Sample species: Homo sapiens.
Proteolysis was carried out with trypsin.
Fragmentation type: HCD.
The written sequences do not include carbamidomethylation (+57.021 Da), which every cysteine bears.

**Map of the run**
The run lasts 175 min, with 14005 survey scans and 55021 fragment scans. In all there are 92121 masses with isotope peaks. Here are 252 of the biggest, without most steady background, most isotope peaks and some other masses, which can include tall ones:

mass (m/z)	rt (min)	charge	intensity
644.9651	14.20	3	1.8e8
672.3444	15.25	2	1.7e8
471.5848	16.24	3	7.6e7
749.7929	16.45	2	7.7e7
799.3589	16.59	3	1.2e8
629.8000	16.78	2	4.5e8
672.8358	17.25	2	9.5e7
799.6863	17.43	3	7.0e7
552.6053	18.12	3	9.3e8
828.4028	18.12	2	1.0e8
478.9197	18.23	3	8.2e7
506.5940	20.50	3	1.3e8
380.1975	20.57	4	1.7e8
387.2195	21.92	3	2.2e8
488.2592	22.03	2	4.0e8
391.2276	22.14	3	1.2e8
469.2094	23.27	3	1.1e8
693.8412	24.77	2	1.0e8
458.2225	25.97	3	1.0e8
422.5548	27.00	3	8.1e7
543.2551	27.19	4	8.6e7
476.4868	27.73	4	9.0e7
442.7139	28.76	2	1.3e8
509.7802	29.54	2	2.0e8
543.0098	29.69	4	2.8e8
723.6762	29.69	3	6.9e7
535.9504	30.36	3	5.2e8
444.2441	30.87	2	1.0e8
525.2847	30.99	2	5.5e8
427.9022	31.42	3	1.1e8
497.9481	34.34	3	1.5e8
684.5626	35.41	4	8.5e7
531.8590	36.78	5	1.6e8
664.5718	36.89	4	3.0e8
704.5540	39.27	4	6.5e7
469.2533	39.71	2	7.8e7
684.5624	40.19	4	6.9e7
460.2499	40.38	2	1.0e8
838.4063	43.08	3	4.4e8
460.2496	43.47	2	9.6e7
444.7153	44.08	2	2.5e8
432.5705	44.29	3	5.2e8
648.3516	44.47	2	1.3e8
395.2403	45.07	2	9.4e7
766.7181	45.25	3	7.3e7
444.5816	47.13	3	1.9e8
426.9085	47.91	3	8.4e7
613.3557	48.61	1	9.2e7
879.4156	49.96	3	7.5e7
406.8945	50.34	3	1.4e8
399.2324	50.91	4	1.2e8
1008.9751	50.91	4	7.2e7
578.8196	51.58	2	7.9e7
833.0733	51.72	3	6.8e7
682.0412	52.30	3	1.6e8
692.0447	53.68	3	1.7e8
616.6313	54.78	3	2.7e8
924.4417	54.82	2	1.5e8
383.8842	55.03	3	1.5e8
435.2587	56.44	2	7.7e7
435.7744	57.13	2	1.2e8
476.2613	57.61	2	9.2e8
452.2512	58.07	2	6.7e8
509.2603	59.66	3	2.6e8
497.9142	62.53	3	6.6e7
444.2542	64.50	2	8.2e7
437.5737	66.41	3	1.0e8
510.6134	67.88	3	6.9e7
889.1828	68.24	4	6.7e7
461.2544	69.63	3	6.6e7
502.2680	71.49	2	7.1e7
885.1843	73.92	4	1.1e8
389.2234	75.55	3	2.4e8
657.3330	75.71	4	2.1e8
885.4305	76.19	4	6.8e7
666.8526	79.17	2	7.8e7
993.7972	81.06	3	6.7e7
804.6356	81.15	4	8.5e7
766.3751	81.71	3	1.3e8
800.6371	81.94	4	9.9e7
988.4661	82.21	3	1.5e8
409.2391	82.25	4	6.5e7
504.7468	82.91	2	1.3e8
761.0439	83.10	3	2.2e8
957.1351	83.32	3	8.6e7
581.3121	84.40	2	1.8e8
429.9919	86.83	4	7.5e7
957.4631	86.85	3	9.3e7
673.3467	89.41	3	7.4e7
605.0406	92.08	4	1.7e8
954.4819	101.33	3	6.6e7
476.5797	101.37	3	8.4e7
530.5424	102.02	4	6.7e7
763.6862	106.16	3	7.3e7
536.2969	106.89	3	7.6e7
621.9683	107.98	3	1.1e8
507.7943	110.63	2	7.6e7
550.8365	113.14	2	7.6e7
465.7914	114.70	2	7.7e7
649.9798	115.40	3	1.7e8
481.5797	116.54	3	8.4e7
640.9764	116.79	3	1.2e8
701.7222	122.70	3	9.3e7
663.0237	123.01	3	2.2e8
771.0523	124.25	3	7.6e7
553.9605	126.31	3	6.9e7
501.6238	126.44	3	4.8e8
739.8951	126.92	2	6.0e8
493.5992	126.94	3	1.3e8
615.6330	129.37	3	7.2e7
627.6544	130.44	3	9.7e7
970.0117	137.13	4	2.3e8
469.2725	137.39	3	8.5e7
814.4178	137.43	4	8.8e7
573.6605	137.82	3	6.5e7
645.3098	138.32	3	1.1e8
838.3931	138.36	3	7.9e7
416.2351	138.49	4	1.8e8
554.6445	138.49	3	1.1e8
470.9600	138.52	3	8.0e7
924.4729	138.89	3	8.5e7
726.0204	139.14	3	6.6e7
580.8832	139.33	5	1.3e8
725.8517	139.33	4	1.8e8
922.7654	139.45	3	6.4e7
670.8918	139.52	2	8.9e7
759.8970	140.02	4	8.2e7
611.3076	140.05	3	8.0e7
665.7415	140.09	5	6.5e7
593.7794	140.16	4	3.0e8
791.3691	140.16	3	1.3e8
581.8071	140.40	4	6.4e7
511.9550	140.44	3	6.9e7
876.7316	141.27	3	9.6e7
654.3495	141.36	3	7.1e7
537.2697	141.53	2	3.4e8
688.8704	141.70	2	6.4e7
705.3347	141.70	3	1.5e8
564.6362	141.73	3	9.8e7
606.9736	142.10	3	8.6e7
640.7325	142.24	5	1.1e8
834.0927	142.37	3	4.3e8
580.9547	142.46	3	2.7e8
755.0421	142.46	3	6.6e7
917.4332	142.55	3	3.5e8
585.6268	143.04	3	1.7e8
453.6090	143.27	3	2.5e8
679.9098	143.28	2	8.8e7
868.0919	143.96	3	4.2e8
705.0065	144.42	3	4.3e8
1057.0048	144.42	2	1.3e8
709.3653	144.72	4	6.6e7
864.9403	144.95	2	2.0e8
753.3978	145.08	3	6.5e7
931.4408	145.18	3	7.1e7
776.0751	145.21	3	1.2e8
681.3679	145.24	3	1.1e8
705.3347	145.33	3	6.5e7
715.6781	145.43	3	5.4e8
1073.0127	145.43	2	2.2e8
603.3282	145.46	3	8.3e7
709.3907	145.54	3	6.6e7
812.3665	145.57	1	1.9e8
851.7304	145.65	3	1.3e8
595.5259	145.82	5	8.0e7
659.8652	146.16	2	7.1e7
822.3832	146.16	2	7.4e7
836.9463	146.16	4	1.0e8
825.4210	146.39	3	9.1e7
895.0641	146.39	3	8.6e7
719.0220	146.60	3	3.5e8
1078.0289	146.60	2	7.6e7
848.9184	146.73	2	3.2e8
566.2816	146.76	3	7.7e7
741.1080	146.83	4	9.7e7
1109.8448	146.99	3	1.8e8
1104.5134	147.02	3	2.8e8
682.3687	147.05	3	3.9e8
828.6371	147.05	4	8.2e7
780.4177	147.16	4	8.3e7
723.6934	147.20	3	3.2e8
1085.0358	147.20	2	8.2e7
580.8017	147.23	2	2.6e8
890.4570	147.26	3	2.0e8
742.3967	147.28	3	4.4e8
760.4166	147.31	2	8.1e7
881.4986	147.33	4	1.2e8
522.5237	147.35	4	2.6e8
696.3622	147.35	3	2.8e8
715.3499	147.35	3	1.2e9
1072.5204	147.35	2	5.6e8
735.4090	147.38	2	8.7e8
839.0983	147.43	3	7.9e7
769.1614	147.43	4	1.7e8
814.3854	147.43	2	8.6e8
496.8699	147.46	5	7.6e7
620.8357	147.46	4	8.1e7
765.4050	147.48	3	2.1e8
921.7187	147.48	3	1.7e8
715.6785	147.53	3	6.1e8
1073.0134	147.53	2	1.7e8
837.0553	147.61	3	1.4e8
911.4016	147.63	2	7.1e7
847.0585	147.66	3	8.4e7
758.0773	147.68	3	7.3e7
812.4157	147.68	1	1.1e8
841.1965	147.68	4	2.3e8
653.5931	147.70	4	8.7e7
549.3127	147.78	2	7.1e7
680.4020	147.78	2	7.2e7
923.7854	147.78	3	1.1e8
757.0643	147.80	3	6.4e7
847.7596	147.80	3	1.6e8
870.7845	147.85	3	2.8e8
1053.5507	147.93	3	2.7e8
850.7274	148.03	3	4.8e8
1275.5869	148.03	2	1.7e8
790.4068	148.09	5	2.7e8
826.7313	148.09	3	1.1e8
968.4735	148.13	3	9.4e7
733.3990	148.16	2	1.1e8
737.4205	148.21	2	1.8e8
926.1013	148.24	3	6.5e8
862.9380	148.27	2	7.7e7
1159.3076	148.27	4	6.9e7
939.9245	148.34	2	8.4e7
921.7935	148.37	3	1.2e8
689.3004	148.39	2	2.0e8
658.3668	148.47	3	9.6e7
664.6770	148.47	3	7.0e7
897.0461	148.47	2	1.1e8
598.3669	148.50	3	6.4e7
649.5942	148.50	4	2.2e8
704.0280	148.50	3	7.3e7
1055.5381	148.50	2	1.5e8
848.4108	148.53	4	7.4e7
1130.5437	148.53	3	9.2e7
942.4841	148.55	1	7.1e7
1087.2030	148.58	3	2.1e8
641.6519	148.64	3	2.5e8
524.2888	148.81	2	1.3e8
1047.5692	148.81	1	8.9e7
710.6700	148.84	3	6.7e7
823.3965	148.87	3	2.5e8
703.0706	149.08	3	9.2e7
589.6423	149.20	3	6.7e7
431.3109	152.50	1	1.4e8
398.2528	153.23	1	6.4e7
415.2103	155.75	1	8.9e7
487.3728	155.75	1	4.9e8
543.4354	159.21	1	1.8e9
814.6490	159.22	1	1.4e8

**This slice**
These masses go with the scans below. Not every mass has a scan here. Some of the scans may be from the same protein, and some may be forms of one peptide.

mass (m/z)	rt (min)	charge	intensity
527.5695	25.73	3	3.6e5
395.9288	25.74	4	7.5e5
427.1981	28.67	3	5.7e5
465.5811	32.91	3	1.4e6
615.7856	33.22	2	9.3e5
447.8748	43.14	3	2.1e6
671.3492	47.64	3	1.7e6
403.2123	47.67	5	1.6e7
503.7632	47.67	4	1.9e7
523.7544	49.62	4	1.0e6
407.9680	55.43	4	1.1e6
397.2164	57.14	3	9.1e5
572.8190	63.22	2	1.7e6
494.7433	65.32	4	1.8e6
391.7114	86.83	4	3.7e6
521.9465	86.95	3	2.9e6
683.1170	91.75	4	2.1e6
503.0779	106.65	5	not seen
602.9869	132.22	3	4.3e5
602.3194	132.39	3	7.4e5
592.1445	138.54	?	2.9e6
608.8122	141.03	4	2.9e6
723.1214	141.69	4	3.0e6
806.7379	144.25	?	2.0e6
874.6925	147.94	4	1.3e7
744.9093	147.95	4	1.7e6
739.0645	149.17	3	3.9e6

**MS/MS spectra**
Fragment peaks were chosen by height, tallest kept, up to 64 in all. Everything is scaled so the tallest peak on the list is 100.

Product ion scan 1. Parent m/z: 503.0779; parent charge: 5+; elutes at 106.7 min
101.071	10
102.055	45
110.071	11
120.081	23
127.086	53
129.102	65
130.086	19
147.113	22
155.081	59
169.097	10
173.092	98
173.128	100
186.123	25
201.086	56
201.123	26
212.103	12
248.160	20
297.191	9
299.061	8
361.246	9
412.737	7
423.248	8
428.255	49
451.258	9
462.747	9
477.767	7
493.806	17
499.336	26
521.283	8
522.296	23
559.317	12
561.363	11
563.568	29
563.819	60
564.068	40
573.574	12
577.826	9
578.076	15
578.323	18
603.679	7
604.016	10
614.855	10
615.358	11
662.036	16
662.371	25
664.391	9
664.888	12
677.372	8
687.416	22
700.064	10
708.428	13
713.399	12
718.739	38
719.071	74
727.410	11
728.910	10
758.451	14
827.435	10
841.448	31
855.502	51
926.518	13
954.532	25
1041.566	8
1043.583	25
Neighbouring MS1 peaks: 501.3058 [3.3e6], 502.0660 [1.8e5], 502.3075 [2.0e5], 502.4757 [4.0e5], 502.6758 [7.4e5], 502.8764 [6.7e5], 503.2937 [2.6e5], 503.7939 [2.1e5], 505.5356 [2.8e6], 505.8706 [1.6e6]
Annotation: 147.113 is y1, 248.160 is y2, 361.246 is y3, 561.363 is y5, 708.428 is y6, 423.248 is y7²⁺, 1043.583 is y9, 522.296 is y9²⁺, 614.855 is y11²⁺, 664.391 is y12²⁺, 728.910 is y13²⁺, 662.036 is y18³⁺, 718.739 is y20³⁺, 201.086 is b2, 129.102 is y1-H2O, 130.086 is y1-NH3, 577.826 is y10-NH3²⁺, 926.518 is y17-H2O²⁺, 173.092 is a2, 212.103 is int GPG, 102.055 is imm. E, 110.071 is imm. H, 120.081 is imm. F, 578.323 is y10-NH3²⁺ isotope, 615.358 is y11²⁺ isotope, 662.371 is y18³⁺ isotope, 664.888 is y12²⁺ isotope, 719.071 is y20³⁺ isotope
Putative peptide: AEGPGLNRTGVEVGKPTHFTVLTK selected as M+3 (confidence 0.98)
Protein: Filamin-C (FLNC, Q14315)

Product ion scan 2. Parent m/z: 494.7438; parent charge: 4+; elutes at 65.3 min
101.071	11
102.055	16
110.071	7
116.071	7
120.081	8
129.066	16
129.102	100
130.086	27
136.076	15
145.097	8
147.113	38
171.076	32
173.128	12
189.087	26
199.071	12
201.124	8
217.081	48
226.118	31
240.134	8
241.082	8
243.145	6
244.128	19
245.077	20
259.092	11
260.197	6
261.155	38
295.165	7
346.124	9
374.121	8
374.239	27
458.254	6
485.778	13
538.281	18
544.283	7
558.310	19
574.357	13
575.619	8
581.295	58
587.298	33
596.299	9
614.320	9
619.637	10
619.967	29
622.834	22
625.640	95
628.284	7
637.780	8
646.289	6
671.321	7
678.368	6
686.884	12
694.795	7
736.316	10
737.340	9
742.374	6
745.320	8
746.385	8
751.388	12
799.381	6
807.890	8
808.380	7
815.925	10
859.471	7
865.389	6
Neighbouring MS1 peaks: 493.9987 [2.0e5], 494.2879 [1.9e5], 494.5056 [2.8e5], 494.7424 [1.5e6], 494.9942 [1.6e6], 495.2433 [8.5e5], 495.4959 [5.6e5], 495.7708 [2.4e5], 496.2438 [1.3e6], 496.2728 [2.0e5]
Annotation: 147.113 is y1, 261.155 is y2, 374.239 is y3, 574.357 is y5, 558.310 is y10²⁺, 622.834 is y11²⁺, 686.884 is y12²⁺, 458.254 is y12³⁺, 815.925 is y14²⁺, 544.283 is y14³⁺, 587.298 is y15³⁺, 625.640 is y16³⁺, 217.081 is b2, 346.124 is b3, 637.780 is b11²⁺, 745.320 is b13²⁺, 129.102 is y1-H2O, 130.086 is y1-NH3, 243.145 is y2-H2O, 244.128 is y2-NH3, 614.320 is y11-NH3²⁺, 678.368 is y12-NH3²⁺, 199.071 is b2-H2O, 736.316 is b13-H2O²⁺, 189.087 is a2, 173.128 is int SL-CO, 201.124 is int SL, 241.082 is int EE-H2O, 245.077 is int DE, 259.092 is int EE, 374.121 is int DEE, 101.071 is imm. Q, 102.055 is imm. E
Putative peptide: TDEEEKEDRAAQSLLNK (confidence 0.99)
Protein: ATP-dependent RNA helicase DDX19A (DDX19A, Q9NUU7) (or a close relative)

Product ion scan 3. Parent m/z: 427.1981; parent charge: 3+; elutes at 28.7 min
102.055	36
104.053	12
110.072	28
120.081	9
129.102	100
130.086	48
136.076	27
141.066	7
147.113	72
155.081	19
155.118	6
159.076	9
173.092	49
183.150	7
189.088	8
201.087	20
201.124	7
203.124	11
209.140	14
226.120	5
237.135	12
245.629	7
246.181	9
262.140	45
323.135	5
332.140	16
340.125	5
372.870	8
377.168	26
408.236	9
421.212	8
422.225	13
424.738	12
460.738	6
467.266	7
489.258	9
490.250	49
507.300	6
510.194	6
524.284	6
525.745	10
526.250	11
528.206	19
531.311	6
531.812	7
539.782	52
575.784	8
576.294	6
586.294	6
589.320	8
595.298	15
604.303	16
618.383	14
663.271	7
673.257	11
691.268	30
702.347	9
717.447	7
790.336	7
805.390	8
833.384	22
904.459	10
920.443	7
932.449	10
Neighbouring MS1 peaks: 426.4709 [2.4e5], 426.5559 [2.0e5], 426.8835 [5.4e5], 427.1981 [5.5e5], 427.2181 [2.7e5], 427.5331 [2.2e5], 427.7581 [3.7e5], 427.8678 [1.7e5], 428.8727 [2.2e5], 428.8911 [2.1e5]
Annotation: 147.113 is y1, 262.140 is y2, 377.168 is y3, 490.250 is y4, 245.629 is y4²⁺, 589.320 is y5, 189.088 is b2, 528.206 is b5, 691.268 is b6, 790.336 is b7, 129.102 is y1-H2O, 130.086 is y1-NH3, 510.194 is b5-H2O, 673.257 is b6-H2O, 663.271 is a6, 340.125 is int HSD, 110.072 is imm. H, 136.076 is imm. Y
Putative peptide: TSHSDYVIDDK (confidence 0.99)
Protein: SH3 and multiple ankyrin repeat domains protein 3 (SHANK3, Q9BYB0)

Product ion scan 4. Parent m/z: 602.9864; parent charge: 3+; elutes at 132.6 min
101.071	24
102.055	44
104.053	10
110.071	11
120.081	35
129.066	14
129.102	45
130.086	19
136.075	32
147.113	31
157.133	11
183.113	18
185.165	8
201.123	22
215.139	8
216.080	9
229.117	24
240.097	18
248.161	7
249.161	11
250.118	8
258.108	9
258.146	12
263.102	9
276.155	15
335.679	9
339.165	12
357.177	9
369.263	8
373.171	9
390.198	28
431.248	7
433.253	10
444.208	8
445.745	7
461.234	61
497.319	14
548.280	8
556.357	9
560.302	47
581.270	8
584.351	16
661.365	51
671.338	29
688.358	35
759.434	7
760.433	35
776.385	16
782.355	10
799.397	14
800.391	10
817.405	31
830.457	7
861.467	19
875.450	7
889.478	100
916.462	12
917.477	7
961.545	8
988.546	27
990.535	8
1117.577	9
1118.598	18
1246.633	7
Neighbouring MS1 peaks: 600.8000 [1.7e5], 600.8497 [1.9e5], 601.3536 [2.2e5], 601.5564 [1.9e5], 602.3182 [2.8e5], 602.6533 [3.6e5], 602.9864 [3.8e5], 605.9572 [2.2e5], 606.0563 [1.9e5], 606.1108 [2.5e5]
Annotation: 147.113 is y1, 276.155 is y2, 390.198 is y3, 461.234 is y4, 560.302 is y5, 688.358 is y6, 817.405 is y7, 916.462 is y8, 433.253 is b3, 661.365 is b5, 760.433 is b6, 889.478 is b7, 988.546 is b8, 1117.577 is b9, 129.102 is y1-H2O, 130.086 is y1-NH3, 258.146 is y2-H2O, 373.171 is y3-NH3, 444.208 is y4-NH3, 671.338 is y6-NH3, 335.679 is y6-H2O²⁺, 799.397 is y7-H2O, 249.161 is a2, 201.123 is int LD-CO, 229.117 is int LD, 240.097 is int EQ-H2O, 258.108 is int EQ, 339.165 is int VEQ-H2O, 357.177 is int VEQ, 548.280 is int YRLD, 101.071 is imm. Q, 102.055 is imm. E, 136.075 is imm. Y
Putative peptide: IYRLDVEVEQVANEK selected as M+2 (confidence 0.99)
Protein: Guanylate cyclase soluble subunit alpha-2 (GUCY1A2, P33402)

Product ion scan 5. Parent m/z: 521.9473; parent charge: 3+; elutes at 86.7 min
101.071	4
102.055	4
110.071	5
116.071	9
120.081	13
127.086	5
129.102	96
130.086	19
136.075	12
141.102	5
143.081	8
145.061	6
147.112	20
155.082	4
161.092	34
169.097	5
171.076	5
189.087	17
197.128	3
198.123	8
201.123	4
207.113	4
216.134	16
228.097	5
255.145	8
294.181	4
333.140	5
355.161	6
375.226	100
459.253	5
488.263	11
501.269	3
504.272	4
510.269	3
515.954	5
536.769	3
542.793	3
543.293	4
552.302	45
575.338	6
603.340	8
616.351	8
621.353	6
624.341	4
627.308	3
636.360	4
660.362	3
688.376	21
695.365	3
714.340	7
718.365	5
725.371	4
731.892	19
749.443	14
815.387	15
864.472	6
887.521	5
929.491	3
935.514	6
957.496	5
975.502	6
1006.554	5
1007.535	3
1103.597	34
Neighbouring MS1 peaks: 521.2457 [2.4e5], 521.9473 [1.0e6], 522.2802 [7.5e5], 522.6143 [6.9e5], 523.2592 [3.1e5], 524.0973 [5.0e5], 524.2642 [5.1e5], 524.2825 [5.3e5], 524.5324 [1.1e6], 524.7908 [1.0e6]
Annotation: 147.112 is y1, 294.181 is y2, 636.360 is y4, 749.443 is y5, 375.226 is y5²⁺, 864.472 is y6, 935.514 is y7, 1006.554 is y8, 1103.597 is y9, 552.302 is y9²⁺, 616.351 is y10²⁺, 688.376 is y12²⁺, 731.892 is y13²⁺, 488.263 is y13³⁺, 189.087 is b2, 333.140 is b4, 815.387 is b9, 542.793 is b11²⁺, 129.102 is y1-H2O, 130.086 is y1-NH3, 459.253 is y7-H2O²⁺, 543.293 is y9-H2O²⁺, 171.076 is b2-H2O, 228.097 is b3-H2O, 161.092 is a2, 141.102 is int PA-CO, 143.081 is int AA, 145.061 is int SG, 169.097 is int PA, 198.123 is int SK-H2O, 216.134 is int SK, 355.161 is int PAAD, 603.340 is int IRWF, 624.341 is int PAADIR, 120.081 is imm. F
Putative peptide: TSGSKPAADIRWFK (confidence 0.99)
Protein: Cell adhesion molecule 2 (CADM2, Q8N3J6)

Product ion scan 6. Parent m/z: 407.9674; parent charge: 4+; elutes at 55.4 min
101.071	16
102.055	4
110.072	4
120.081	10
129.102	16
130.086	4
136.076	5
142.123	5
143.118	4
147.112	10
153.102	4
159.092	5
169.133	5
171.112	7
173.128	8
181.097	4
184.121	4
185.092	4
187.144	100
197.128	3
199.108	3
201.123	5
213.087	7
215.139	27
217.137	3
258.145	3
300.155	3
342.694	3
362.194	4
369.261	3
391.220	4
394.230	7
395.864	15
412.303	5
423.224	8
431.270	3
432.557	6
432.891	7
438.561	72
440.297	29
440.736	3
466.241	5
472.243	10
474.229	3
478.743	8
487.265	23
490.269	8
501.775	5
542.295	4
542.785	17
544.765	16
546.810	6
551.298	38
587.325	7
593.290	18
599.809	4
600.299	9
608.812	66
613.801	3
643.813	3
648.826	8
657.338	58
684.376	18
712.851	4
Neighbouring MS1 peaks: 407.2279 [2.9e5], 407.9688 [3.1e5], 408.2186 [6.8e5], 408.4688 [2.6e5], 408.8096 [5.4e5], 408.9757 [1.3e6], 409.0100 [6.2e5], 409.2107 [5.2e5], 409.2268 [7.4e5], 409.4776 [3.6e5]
Annotation: 147.112 is y1, 431.270 is y3, 394.230 is y6²⁺, 487.265 is y7²⁺, 551.298 is y8²⁺, 608.812 is y9²⁺, 657.338 is y10²⁺, 438.561 is y10³⁺, 472.243 is y11³⁺, 215.139 is b2, 129.102 is y1-H2O, 130.086 is y1-NH3, 258.145 is y2-NH3, 542.785 is y8-NH3²⁺, 599.809 is y9-H2O²⁺, 600.299 is y9-NH3²⁺, 648.826 is y10-NH3²⁺, 197.128 is b2-H2O, 187.144 is a2, 171.112 is int TP-CO, 181.097 is int TP-H2O, 185.092 is int PD-CO, 199.108 is int TP, 213.087 is int PD, 101.071 is imm. Q, 102.055 is imm. E, 159.092 is imm. W
Putative peptide: TLTPDQWARERQK (confidence 0.99)
Protein: BolA-like protein 2 (BOLA2, Q9H3K6)

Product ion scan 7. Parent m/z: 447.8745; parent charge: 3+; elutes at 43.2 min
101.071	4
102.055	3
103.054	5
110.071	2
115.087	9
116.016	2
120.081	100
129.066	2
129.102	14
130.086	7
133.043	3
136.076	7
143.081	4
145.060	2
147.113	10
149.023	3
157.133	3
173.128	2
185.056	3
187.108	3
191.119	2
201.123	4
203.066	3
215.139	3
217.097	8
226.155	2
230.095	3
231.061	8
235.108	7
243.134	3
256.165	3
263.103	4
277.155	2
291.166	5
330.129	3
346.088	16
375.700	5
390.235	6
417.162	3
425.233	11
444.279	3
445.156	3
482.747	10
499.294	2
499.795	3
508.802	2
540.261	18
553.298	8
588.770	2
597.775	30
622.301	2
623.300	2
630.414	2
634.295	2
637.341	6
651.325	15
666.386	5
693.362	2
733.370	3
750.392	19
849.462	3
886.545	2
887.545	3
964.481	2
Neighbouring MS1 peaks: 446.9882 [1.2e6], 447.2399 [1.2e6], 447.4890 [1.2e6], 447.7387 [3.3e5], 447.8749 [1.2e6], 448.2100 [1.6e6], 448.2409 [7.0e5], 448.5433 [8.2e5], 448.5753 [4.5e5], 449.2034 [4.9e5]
Annotation: 147.113 is y1, 651.325 is y5, 750.392 is y6, 375.700 is y6²⁺, 849.462 is y7, 425.233 is y7²⁺, 964.481 is y8, 482.747 is y8²⁺, 540.261 is y9²⁺, 597.775 is y10²⁺, 263.103 is b2, 129.102 is y1-H2O, 130.086 is y1-NH3, 634.295 is y5-NH3, 733.370 is y6-NH3, 588.770 is y10-H2O²⁺, 235.108 is a2, 187.108 is int VS, 203.066 is int DD-CO, 231.061 is int DD, 330.129 is int DDV, 346.088 is int DDD, 445.156 is int DDDV, 120.081 is imm. F, 133.043 is imm. C(cam)
Putative peptide: FDDDVVSRCTK (confidence 0.99)
Protein: Ubiquitin carboxyl-terminal hydrolase 7 (USP7, Q93009)

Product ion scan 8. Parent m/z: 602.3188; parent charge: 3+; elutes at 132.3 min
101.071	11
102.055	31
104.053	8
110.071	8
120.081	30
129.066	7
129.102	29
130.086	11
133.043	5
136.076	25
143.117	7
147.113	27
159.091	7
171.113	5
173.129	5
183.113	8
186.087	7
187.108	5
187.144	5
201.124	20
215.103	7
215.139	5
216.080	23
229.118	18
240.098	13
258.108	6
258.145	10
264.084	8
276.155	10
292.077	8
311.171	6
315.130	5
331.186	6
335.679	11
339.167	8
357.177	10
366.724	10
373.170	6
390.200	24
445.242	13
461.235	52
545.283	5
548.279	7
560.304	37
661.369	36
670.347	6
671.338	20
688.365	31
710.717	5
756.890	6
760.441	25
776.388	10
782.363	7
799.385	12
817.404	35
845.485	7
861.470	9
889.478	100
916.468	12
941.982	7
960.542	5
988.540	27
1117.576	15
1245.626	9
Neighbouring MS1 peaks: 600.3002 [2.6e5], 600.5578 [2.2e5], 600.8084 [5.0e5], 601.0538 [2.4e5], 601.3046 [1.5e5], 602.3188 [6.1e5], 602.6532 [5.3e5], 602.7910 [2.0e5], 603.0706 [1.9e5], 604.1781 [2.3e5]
Annotation: 147.113 is y1, 276.155 is y2, 390.200 is y3, 461.235 is y4, 560.304 is y5, 688.365 is y6, 817.404 is y7, 916.468 is y8, 661.369 is b5, 331.186 is b5²⁺, 760.441 is b6, 889.478 is b7, 445.242 is b7²⁺, 988.540 is b8, 1117.576 is b9, 1245.626 is b10, 129.102 is y1-H2O, 130.086 is y1-NH3, 258.145 is y2-H2O, 373.170 is y3-NH3, 670.347 is y6-H2O, 671.338 is y6-NH3, 335.679 is y6-H2O²⁺, 799.385 is y7-H2O, 756.890 is b13-NH3²⁺, 143.117 is int VA-CO, 171.113 is int VA, 186.087 is int AN, 187.108 is int DV-CO, 201.124 is int LD-CO, 215.103 is int DV, 229.118 is int LD, 240.098 is int EQ-H2O, 258.108 is int EQ, 315.130 is int ANE, 339.167 is int VEQ-H2O, 357.177 is int VEQ, 548.279 is int YRLD, 101.071 is imm. Q, 102.055 is imm. E, 136.076 is imm. Y
Putative peptide: IYRLDVEVEQVANEK (confidence 0.99)
Protein: Guanylate cyclase soluble subunit alpha-2 (GUCY1A2, P33402)

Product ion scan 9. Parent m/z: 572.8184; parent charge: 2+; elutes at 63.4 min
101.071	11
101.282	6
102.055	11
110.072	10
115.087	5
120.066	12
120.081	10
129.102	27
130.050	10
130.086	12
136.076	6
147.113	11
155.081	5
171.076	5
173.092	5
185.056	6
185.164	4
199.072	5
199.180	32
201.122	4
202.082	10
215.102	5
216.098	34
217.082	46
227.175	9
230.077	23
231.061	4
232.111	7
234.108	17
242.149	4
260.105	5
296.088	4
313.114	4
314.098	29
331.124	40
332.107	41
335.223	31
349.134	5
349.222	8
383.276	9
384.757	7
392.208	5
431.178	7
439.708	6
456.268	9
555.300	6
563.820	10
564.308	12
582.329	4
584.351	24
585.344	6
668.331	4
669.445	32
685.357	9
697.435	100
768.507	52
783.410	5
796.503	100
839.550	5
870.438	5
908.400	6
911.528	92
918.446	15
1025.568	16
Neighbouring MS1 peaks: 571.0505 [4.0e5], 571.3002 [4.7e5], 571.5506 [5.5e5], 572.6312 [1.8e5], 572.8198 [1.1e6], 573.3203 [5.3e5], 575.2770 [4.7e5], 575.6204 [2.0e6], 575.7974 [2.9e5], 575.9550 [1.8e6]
Annotation: 120.066 is y1, 234.108 is y2, 349.134 is y3, 227.175 is b2, 383.276 is b3, 584.351 is b5, 697.435 is b6, 349.222 is b6²⁺, 796.503 is b7, 911.528 is b8, 456.268 is b8²⁺, 1025.568 is b9, 102.055 is y1-H2O, 216.098 is y2-H2O, 217.082 is y2-NH3, 331.124 is y3-H2O, 332.107 is y3-NH3, 431.178 is y4-NH3, 199.180 is a2, 669.445 is a6, 768.507 is a7, 563.820 is precursor-H2O²⁺, 564.308 is precursor-NH3²⁺, 202.082 is int SN, 215.102 is int VD, 230.077 is int DN
Putative peptide: LIRSNLVDNT (confidence 0.99)
Protein: ATP-dependent RNA helicase DDX19A (DDX19A, Q9NUU7) (or a close relative)

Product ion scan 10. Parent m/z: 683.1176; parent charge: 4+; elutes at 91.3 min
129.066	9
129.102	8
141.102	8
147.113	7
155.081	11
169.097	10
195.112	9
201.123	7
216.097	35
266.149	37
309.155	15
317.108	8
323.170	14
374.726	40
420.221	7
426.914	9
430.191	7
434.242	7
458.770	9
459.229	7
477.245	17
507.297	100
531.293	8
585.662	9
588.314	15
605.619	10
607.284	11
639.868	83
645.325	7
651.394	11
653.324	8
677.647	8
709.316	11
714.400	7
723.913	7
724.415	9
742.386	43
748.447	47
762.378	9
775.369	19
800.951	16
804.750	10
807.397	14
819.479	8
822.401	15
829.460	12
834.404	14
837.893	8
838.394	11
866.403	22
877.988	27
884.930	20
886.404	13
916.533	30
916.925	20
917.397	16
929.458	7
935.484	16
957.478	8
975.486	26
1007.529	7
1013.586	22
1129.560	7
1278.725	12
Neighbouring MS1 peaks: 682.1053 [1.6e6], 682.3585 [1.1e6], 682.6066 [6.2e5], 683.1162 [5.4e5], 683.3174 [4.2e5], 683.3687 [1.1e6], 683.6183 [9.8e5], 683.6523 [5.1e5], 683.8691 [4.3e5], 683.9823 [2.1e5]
Annotation: 147.113 is y1, 651.394 is y6, 748.447 is y7, 374.726 is y7²⁺, 819.479 is y8, 916.533 is y9, 458.770 is y9²⁺, 1013.586 is y10, 507.297 is y10²⁺, 1278.725 is y13, 639.868 is y13²⁺, 426.914 is y13³⁺, 723.913 is y15²⁺, 800.951 is y17²⁺, 829.460 is y18²⁺, 877.988 is y19²⁺, 585.662 is y19³⁺, 201.123 is b2, 653.324 is b8, 807.397 is b10, 975.486 is b12, 1129.560 is b14, 129.102 is y1-H2O, 957.478 is b12-H2O, 141.102 is int PA-CO, 155.081 is int GP, 169.097 is int PA, 195.112 is int PP, 266.149 is int PAP, 309.155 is int PGGP, 323.170 is int PGPA, 420.221 is int PGPAP, 434.242 is int PAPPA, 477.245 is int PGPAPG, 531.293 is int PAPPAP, 724.415 is y15²⁺ isotope
Putative peptide: ISPSGPGGPGPAPGPGPAPPAPPAPPPRGPK (confidence 0.90)
Protein: SH3 and multiple ankyrin repeat domains protein 3 (SHANK3, Q9BYB0)

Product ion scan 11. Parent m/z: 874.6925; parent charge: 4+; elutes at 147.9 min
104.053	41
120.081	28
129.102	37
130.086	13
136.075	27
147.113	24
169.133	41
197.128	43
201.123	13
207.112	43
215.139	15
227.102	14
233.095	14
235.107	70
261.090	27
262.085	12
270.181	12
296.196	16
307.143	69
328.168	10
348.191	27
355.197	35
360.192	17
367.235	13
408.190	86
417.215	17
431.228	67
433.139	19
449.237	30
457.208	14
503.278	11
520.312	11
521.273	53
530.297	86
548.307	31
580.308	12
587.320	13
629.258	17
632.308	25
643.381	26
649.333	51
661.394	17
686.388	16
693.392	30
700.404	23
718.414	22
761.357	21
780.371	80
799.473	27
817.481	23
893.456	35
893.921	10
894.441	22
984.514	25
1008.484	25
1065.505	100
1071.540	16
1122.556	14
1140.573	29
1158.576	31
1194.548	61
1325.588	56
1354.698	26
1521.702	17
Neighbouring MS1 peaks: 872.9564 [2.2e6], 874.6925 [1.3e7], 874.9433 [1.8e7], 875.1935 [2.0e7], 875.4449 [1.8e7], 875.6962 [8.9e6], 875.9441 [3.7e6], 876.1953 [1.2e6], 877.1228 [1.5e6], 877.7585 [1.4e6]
Annotation: 147.113 is y1, 307.143 is y2, 408.190 is y3, 521.273 is y4, 649.333 is y5, 780.371 is y6, 893.456 is y7, 1008.484 is y8, 1065.505 is y9, 1194.548 is y10, 1325.588 is y11, 1521.702 is y13, 761.357 is y13²⁺, 235.107 is b2, 348.191 is b3, 449.237 is b4, 548.307 is b5, 661.394 is b6, 718.414 is b7, 817.481 is b8, 129.102 is y1-H2O, 130.086 is y1-NH3, 632.308 is y5-NH3, 431.228 is b4-H2O, 530.297 is b5-H2O, 643.381 is b6-H2O, 700.404 is b7-H2O, 799.473 is b8-H2O, 207.112 is a2, 520.312 is a5, 169.133 is int VP-CO, 197.128 is int VP, 201.123 is int TV, 215.139 is int LT, 227.102 is int PE, 233.095 is int ME-CO, 261.090 is int ME, 262.085 is int TC, 270.181 is int VLG, 328.168 is int PVM, 355.197 is int PEK, 367.235 is int LGVP, 433.139 is int MEGD, 457.208 is int PVME, 580.308 is int PEKPQ, 629.258 is int PVMEGD, 693.392 is int PEKPQI, 104.053 is imm. M, 120.081 is imm. F, 136.075 is imm. Y
Putative peptide: AYLTVLGVPEKPQISGFSSPVMEGDLMQLTCK (confidence 0.99)
Protein: Cell adhesion molecule 2 (CADM2, Q8N3J6)

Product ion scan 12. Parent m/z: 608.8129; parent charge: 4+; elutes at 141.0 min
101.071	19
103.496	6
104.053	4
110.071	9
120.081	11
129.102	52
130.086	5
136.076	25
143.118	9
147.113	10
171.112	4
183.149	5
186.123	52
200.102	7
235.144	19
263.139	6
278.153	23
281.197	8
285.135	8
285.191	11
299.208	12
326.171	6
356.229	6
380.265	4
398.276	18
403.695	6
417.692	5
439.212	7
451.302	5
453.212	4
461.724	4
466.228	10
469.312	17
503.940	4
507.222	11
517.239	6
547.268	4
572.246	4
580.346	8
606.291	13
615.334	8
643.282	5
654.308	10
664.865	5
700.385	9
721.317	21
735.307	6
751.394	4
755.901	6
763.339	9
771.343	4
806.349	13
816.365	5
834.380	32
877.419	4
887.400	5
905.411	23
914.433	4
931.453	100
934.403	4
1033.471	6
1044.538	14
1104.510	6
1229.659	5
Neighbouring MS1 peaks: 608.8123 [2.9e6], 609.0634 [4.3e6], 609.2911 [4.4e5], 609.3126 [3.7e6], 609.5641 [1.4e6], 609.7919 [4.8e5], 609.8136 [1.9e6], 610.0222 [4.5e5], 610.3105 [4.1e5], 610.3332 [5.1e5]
Annotation: 147.113 is y1, 278.153 is y2, 507.222 is y4, 606.291 is y5, 721.317 is y6, 931.453 is y8, 466.228 is y8²⁺, 1044.538 is y9, 1229.659 is y11, 615.334 is y11²⁺, 664.865 is y12²⁺, 700.385 is y13²⁺, 263.139 is b2, 547.268 is b4, 763.339 is b6, 834.380 is b7, 417.692 is b7²⁺, 905.411 is b8, 453.212 is b8²⁺, 1033.471 is b9, 517.239 is b9²⁺, 1104.510 is b10, 751.394 is b14²⁺, 129.102 is y1-H2O, 130.086 is y1-NH3, 914.433 is y8-NH3, 755.901 is y14-NH3²⁺, 816.365 is b7-H2O, 887.400 is b8-H2O, 235.144 is a2, 877.419 is a8, 143.118 is int AV-CO, 171.112 is int AV, 186.123 is int GK, 200.102 is int AQ, 285.135 is int FH, 285.191 is int VGK, 299.208 is int GKI, 326.171 is int PLD, 356.229 is int AVGK, 398.276 is int VGKI, 654.308 is int PLDVND, 101.071 is imm. Q, 104.053 is imm. M, 110.071 is imm. H, 120.081 is imm. F, 136.076 is imm. Y
Putative peptide: VYFHTDAAQAVGKIPLDVNDMK (confidence 0.99)
Protein: Cysteine desulfurase (NFS1, Q9Y697)

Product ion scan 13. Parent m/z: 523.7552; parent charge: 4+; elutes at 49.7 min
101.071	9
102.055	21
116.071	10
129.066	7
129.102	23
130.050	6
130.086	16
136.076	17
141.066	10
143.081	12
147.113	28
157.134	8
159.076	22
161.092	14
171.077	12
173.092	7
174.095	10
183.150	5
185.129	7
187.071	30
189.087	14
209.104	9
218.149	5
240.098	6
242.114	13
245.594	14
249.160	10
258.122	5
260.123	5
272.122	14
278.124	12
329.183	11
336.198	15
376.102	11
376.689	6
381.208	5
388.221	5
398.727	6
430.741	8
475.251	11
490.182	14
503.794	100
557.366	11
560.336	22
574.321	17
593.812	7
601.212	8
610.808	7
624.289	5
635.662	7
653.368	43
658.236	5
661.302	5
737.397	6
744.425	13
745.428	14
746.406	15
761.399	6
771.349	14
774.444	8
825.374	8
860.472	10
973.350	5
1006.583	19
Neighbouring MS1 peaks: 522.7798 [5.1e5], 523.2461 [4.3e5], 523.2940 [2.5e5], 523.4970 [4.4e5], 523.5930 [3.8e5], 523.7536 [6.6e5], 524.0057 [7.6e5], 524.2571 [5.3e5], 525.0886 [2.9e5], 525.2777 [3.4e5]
Annotation: 147.113 is y1, 398.727 is y7²⁺, 1006.583 is y9, 503.794 is y9²⁺, 336.198 is y9³⁺, 560.336 is y10²⁺, 653.368 is y12²⁺, 746.406 is y14²⁺, 209.104 is b2, 376.102 is b3, 601.212 is b5, 658.236 is b6, 973.350 is b9, 129.102 is y1-H2O, 130.086 is y1-NH3, 737.397 is y14-H2O²⁺, 278.124 is b3-H3PO4, 101.071 is imm. Q, 102.055 is imm. E
Putative peptide: AHS(+79.97)PQGEGEIPLHRGEAVK (confidence 0.98)
Protein: SH3 and multiple ankyrin repeat domains protein 3 (SHANK3, Q9BYB0)

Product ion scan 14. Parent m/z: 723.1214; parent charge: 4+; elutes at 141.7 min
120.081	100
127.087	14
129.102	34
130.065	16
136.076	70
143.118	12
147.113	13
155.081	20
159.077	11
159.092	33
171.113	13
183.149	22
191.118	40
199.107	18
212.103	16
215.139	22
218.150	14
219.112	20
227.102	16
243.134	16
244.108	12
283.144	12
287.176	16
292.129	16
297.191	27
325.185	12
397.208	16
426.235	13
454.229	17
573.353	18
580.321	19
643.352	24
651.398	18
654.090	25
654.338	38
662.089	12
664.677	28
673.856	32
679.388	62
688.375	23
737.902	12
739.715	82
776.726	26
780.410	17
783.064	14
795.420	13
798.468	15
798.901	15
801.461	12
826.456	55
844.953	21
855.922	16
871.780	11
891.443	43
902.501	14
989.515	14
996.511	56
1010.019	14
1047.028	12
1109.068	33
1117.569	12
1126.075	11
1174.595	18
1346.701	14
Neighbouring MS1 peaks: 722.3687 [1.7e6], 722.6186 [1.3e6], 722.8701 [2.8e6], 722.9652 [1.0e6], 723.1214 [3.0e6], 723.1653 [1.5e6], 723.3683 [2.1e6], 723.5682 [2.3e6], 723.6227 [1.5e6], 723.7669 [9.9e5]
Annotation: 147.113 is y1, 573.353 is y6, 287.176 is y6²⁺, 688.375 is y7, 801.461 is y8, 902.501 is y9, 1346.701 is y13, 673.856 is y13²⁺, 737.902 is y14²⁺, 795.420 is y15²⁺, 844.953 is y16²⁺, 1010.019 is y19²⁺, 1109.068 is y21²⁺, 739.715 is y21³⁺, 871.780 is y25³⁺, 654.090 is y25⁴⁺, 219.112 is b2, 855.922 is b17²⁺, 129.102 is y1-H2O, 191.118 is a2, 212.103 is int GPG, 297.191 is int KPA, 325.185 is int GPGL, 397.208 is int PGLE, 426.235 is int KPAE, 120.081 is imm. F, 654.338 is y25⁴⁺ isotope
Putative peptide: AFGPGLEPTGCIVDKPAEFTIDARAAGK selected as M+1 (confidence 0.99)
Protein: Filamin-C (FLNC, Q14315)

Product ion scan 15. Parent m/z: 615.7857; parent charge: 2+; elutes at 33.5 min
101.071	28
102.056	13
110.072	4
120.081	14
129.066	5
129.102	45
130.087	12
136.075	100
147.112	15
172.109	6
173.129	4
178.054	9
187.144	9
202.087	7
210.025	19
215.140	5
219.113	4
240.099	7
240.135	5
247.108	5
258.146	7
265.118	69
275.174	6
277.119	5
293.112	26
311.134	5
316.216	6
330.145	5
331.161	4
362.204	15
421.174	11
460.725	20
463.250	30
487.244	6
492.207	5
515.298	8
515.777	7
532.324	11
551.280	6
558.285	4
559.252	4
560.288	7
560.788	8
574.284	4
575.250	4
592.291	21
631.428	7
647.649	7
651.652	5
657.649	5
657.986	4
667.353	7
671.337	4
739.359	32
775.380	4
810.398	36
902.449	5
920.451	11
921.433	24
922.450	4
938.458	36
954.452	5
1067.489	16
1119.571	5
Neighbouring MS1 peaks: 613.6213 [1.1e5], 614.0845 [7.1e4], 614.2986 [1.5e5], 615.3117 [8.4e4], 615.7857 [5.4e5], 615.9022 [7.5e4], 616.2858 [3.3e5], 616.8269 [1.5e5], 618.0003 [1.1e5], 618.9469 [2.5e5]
Annotation: 147.112 is y1, 275.174 is y2, 362.204 is y3, 463.250 is y4, 592.291 is y5, 739.359 is y6, 810.398 is y7, 938.458 is y8, 1067.489 is y9, 293.112 is b2, 421.174 is b3, 492.207 is b4, 129.102 is y1-H2O, 130.087 is y1-NH3, 258.146 is y2-NH3, 574.284 is y5-H2O, 920.451 is y8-H2O, 921.433 is y8-NH3, 460.725 is y8-H2O²⁺, 265.118 is a2, 219.113 is int AF, 277.119 is int FE, 101.071 is imm. Q, 102.056 is imm. E, 120.081 is imm. F, 136.075 is imm. Y
Putative peptide: YEQAFETSQK (confidence 0.99)
Protein: Protein yippee-like 4 (YPEL4, Q96NS1)

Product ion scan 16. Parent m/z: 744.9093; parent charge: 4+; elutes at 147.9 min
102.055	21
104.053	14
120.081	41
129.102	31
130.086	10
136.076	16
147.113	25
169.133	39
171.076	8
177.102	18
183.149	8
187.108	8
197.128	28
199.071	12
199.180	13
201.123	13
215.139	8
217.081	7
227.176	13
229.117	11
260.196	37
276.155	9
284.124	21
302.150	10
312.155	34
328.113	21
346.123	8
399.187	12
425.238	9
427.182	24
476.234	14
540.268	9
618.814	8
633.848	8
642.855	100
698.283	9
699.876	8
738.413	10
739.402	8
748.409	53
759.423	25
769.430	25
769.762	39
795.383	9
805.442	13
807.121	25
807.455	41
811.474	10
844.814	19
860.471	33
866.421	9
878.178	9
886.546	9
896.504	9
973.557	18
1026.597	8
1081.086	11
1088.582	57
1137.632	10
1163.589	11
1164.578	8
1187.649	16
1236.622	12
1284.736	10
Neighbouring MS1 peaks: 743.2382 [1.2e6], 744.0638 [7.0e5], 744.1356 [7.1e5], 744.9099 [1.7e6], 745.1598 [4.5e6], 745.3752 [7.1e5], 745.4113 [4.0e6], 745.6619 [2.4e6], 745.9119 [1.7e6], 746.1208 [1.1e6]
Annotation: 147.113 is y1, 260.196 is y2, 699.876 is y12²⁺, 748.409 is y13²⁺, 769.430 is y21³⁺, 807.121 is y22³⁺, 844.814 is y23³⁺, 217.081 is b2, 346.123 is b3, 129.102 is y1-H2O, 130.086 is y1-NH3, 739.402 is y13-H2O²⁺, 199.071 is b2-H2O, 328.113 is b3-H2O, 427.182 is b4-H2O, 540.268 is b5-H2O, 102.055 is a1, 769.762 is y21³⁺ isotope, 807.455 is y22³⁺ isotope
Putative peptide: ESEVLIGNLGDKLIPPQDILRDVSDLK (confidence 0.90)
Protein: Exocyst complex component 4 (EXOC4, Q96A65)

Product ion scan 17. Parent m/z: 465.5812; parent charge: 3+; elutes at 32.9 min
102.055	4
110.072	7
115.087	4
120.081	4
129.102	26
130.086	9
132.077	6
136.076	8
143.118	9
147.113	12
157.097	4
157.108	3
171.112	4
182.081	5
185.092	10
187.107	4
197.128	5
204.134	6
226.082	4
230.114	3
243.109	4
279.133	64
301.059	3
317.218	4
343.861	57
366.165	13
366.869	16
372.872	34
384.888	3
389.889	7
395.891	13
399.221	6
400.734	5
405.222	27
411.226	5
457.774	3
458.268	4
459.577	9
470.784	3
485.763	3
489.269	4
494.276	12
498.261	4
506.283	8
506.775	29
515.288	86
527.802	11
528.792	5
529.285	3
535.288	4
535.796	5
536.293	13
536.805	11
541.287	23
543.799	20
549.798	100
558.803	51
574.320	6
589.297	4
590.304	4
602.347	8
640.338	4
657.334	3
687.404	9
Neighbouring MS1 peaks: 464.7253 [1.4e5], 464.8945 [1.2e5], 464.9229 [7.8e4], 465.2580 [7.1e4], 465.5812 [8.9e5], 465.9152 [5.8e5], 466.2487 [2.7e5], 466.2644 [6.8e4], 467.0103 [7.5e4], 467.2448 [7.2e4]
Annotation: 182.081 is y1, 279.133 is y2, 366.165 is y3, 157.108 is b2²⁺, 457.774 is b8²⁺, 515.288 is b9²⁺, 558.803 is b10²⁺, 400.734 is b7-NH3²⁺, 506.283 is b9-H2O²⁺, 506.775 is b9-NH3²⁺, 549.798 is b10-H2O²⁺, 459.577 is precursor-H2O³⁺, 157.097 is int SP-CO, 185.092 is int SP, 136.076 is imm. Y
Putative peptide: RRPRPPGPDSPY (confidence 0.50)
Protein: SH3 and multiple ankyrin repeat domains protein 3 (SHANK3, Q9BYB0), if the peptide is right

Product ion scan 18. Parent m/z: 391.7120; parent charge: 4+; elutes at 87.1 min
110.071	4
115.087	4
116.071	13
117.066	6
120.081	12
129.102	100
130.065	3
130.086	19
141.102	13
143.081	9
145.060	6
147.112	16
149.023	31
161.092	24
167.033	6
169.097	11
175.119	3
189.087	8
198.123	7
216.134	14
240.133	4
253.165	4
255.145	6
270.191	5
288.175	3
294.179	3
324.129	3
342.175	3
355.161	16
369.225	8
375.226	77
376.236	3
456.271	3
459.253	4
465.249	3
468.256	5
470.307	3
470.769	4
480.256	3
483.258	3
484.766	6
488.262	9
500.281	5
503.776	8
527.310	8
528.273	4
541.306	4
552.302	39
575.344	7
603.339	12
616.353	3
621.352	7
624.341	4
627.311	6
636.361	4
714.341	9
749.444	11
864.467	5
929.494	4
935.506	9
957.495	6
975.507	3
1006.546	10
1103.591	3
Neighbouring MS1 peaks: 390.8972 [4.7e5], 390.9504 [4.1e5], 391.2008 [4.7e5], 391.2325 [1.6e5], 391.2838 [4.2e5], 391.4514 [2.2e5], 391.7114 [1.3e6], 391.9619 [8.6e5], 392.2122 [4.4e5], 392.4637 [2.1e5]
Same neutral mass as scan 5, at another charge and at about the same time. The peaks in common include that scan's y5²⁺, y6, y7, y8, y9, y9²⁺, y10²⁺ and y13³⁺.
Annotation: 147.112 is y1, 294.179 is y2, 480.256 is y3, 636.361 is y4, 749.444 is y5, 375.226 is y5²⁺, 864.467 is y6, 935.506 is y7, 468.256 is y7²⁺, 1006.546 is y8, 503.776 is y8²⁺, 1103.591 is y9, 552.302 is y9²⁺, 616.353 is y10²⁺, 459.253 is y12³⁺, 488.262 is y13³⁺, 189.087 is b2, 129.102 is y1-H2O, 130.086 is y1-NH3, 342.175 is b8-NH3²⁺, 627.311 is b12-NH3²⁺, 161.092 is a2, 115.087 is int AA-CO, 117.066 is int SG-CO, 141.102 is int PA-CO, 143.081 is int AA, 145.060 is int SG, 169.097 is int PA, 198.123 is int SK-H2O, 216.134 is int SK, 240.133 is int PAA, 270.191 is int IR, 355.161 is int PAAD, 456.271 is int IRW, 603.339 is int IRWF, 624.341 is int PAADIR, 120.081 is imm. F
Putative peptide: TSGSKPAADIRWFK (confidence 0.99)
Protein: Cell adhesion molecule 2 (CADM2, Q8N3J6)

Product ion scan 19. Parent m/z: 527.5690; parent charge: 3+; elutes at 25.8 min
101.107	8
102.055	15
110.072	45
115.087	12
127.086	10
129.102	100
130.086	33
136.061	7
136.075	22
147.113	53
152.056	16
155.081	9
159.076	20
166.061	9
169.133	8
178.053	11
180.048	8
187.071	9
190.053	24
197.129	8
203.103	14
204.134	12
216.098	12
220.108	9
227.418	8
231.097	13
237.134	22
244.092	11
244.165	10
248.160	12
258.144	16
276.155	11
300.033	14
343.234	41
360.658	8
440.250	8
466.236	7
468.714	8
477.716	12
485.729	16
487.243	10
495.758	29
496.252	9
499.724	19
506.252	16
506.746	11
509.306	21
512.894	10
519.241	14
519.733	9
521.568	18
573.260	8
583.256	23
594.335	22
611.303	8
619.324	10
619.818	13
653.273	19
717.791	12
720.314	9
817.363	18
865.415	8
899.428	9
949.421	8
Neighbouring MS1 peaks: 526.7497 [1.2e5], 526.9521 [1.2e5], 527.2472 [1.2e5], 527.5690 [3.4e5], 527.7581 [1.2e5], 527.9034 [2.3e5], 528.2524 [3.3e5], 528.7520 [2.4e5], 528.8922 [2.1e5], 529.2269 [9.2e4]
Annotation: 147.113 is y1, 276.155 is y2, 583.256 is y4, 720.314 is y5, 360.658 is y5²⁺, 231.097 is b2, 499.724 is b9²⁺, 573.260 is b10²⁺, 653.273 is b11²⁺, 717.791 is b12²⁺, 129.102 is y1-H2O, 130.086 is y1-NH3, 258.144 is y2-H2O, 203.103 is a2, 521.568 is precursor-H2O³⁺, 487.243 is int RIGC, 101.107 is imm. K, 102.055 is imm. E, 110.072 is imm. H
Putative peptide: TERIGCGSHFCEK (confidence 0.99)
Protein: Peptidase inhibitor 16 (PI16, Q6UXB8)

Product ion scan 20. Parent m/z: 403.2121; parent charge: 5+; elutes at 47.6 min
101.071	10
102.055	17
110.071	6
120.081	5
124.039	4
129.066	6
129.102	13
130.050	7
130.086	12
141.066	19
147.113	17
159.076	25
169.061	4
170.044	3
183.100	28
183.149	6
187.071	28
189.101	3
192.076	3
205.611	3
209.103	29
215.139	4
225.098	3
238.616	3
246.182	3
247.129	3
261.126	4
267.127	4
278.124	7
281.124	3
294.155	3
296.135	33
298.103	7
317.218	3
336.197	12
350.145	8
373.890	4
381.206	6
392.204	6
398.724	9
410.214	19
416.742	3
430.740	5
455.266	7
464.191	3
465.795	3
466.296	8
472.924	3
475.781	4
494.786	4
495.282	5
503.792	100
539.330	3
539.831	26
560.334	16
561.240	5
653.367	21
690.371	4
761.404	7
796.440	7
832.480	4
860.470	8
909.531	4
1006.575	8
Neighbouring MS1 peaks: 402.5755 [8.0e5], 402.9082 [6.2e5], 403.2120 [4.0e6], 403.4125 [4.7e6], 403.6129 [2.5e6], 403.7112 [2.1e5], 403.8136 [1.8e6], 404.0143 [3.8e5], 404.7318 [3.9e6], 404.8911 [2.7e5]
Relative to scan 13, the neutral mass is about 79.97 Da lighter. Shared peaks include that scan's b2, y1, y7²⁺, y9, y9²⁺, y9³⁺, y10²⁺ and y12²⁺. Moved by the same mass: scan 13's b3 to 296.135.
Annotation: 147.113 is y1, 246.182 is y2, 317.218 is y3, 796.440 is y7, 398.724 is y7²⁺, 909.531 is y8, 455.266 is y8²⁺, 1006.575 is y9, 503.792 is y9²⁺, 336.197 is y9³⁺, 560.334 is y10²⁺, 373.890 is y10³⁺, 653.367 is y12²⁺, 209.103 is b2, 296.135 is b3, 261.126 is b5²⁺, 129.102 is y1-H2O, 130.086 is y1-NH3, 494.786 is y9-H2O²⁺, 495.282 is y9-NH3²⁺, 278.124 is b3-H2O, 561.240 is b6-NH3, 281.124 is b6-NH3²⁺, 159.076 is int GE-CO, 169.061 is int GE-H2O, 187.071 is int GE, 225.098 is int HS, 690.371 is int PLHRGE, 101.071 is imm. Q, 102.055 is imm. E, 110.071 is imm. H
Putative peptide: AHSPQGEGEIPLHRGEAVK (confidence 0.99)
Protein: SH3 and multiple ankyrin repeat domains protein 3 (SHANK3, Q9BYB0)

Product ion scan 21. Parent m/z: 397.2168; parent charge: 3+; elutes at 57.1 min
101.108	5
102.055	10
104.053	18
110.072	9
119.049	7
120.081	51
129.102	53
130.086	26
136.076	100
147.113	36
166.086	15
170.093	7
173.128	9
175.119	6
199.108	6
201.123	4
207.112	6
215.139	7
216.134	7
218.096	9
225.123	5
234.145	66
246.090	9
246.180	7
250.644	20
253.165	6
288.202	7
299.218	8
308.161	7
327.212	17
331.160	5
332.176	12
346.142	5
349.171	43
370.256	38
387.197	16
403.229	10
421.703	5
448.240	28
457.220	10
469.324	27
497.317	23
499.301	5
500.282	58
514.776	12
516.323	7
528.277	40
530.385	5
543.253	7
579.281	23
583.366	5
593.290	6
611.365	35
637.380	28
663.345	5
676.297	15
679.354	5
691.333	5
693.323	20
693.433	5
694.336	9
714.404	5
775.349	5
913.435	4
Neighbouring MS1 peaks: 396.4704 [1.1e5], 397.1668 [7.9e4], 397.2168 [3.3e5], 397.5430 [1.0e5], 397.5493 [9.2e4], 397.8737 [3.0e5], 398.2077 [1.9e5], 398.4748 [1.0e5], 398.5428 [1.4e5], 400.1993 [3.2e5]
Annotation: 147.113 is y1, 234.145 is y2, 349.171 is y3, 448.240 is y4, 579.281 is y5, 693.323 is y6, 327.212 is b3, 497.317 is b5, 611.365 is b6, 129.102 is y1-H2O, 130.086 is y1-NH3, 216.134 is y2-H2O, 331.160 is y3-H2O, 166.086 is y3-H2O²⁺, 676.297 is y6-NH3, 299.218 is a3, 469.324 is a5, 583.366 is a6, 346.142 is int MVD, 101.108 is imm. K, 104.053 is imm. M
Putative peptide: RGLAVNMVDSK (confidence 0.99)
Protein: ATP-dependent RNA helicase DDX19A (DDX19A, Q9NUU7) (or a close relative)

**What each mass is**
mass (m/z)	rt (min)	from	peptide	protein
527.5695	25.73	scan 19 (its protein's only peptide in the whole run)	TERIGCGSHFCEK	PI16 (rests on one peptide)
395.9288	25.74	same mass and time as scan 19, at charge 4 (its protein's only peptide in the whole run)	TERIGCGSHFCEK	PI16 (rests on one peptide)
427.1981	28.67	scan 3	TSHSDYVIDDK	SHANK3
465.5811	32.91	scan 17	RRPRPPGPDSPY (only a guess)	SHANK3, if the peptide is right
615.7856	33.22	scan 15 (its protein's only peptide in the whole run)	YEQAFETSQK	YPEL4 (rests on one peptide)
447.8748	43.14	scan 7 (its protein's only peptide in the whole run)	FDDDVVSRCTK	USP7 (rests on one peptide)
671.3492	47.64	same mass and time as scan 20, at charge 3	AHSPQGEGEIPLHRGEAVK	SHANK3
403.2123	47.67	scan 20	AHSPQGEGEIPLHRGEAVK	SHANK3
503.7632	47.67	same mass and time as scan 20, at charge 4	AHSPQGEGEIPLHRGEAVK	SHANK3
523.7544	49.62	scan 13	AHS(+79.97)PQGEGEIPLHRGEAVK	SHANK3
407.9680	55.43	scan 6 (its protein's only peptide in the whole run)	TLTPDQWARERQK	BOLA2 (rests on one peptide)
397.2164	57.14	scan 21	RGLAVNMVDSK	DDX19A (or a close relative)
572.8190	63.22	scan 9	LIRSNLVDNT	DDX19A (or a close relative)
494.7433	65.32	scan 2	TDEEEKEDRAAQSLLNK	DDX19A (or a close relative)
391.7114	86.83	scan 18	TSGSKPAADIRWFK	CADM2
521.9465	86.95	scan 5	TSGSKPAADIRWFK	CADM2
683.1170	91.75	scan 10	ISPSGPGGPGPAPGPGPAPPAPPAPPPRGPK	SHANK3
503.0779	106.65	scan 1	AEGPGLNRTGVEVGKPTHFTVLTK selected as M+3	FLNC
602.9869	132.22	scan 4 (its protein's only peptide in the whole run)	IYRLDVEVEQVANEK selected as M+2	GUCY1A2 (rests on one peptide)
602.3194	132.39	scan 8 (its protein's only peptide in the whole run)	IYRLDVEVEQVANEK	GUCY1A2 (rests on one peptide)
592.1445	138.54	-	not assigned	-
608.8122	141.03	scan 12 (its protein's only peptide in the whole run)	VYFHTDAAQAVGKIPLDVNDMK	NFS1 (rests on one peptide)
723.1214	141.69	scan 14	AFGPGLEPTGCIVDKPAEFTIDARAAGK selected as M+1	FLNC
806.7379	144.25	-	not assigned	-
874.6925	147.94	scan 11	AYLTVLGVPEKPQISGFSSPVMEGDLMQLTCK	CADM2
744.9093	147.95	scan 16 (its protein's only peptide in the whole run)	ESEVLIGNLGDKLIPPQDILRDVSDLK	EXOC4 (rests on one peptide)
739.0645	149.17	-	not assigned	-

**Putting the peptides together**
- Scans 1 and 14: 2 peptides of Filamin-C (FLNC, Q14315). These scans cover residues 672-699 and 872-895 of its 2725 residues.
- Scans 2, 9 and 21: 3 peptides of ATP-dependent RNA helicase DDX19A (DDX19A, Q9NUU7). These scans cover residues 47-73 and 435-445 of its 478 residues. Each could also come from a close relative.
- Scans 3, 10, 13 and 20: 3 peptides of SH3 and multiple ankyrin repeat domains protein 3 (SHANK3, Q9BYB0). These scans cover residues 509-539, 556-574 and 635-645 of its 1806 residues. Scan 17 may belong here too.
- Scans 5, 11 and 18: 2 peptides of Cell adhesion molecule 2 (CADM2, Q8N3J6). These scans cover residues 116-161 of its 435 residues.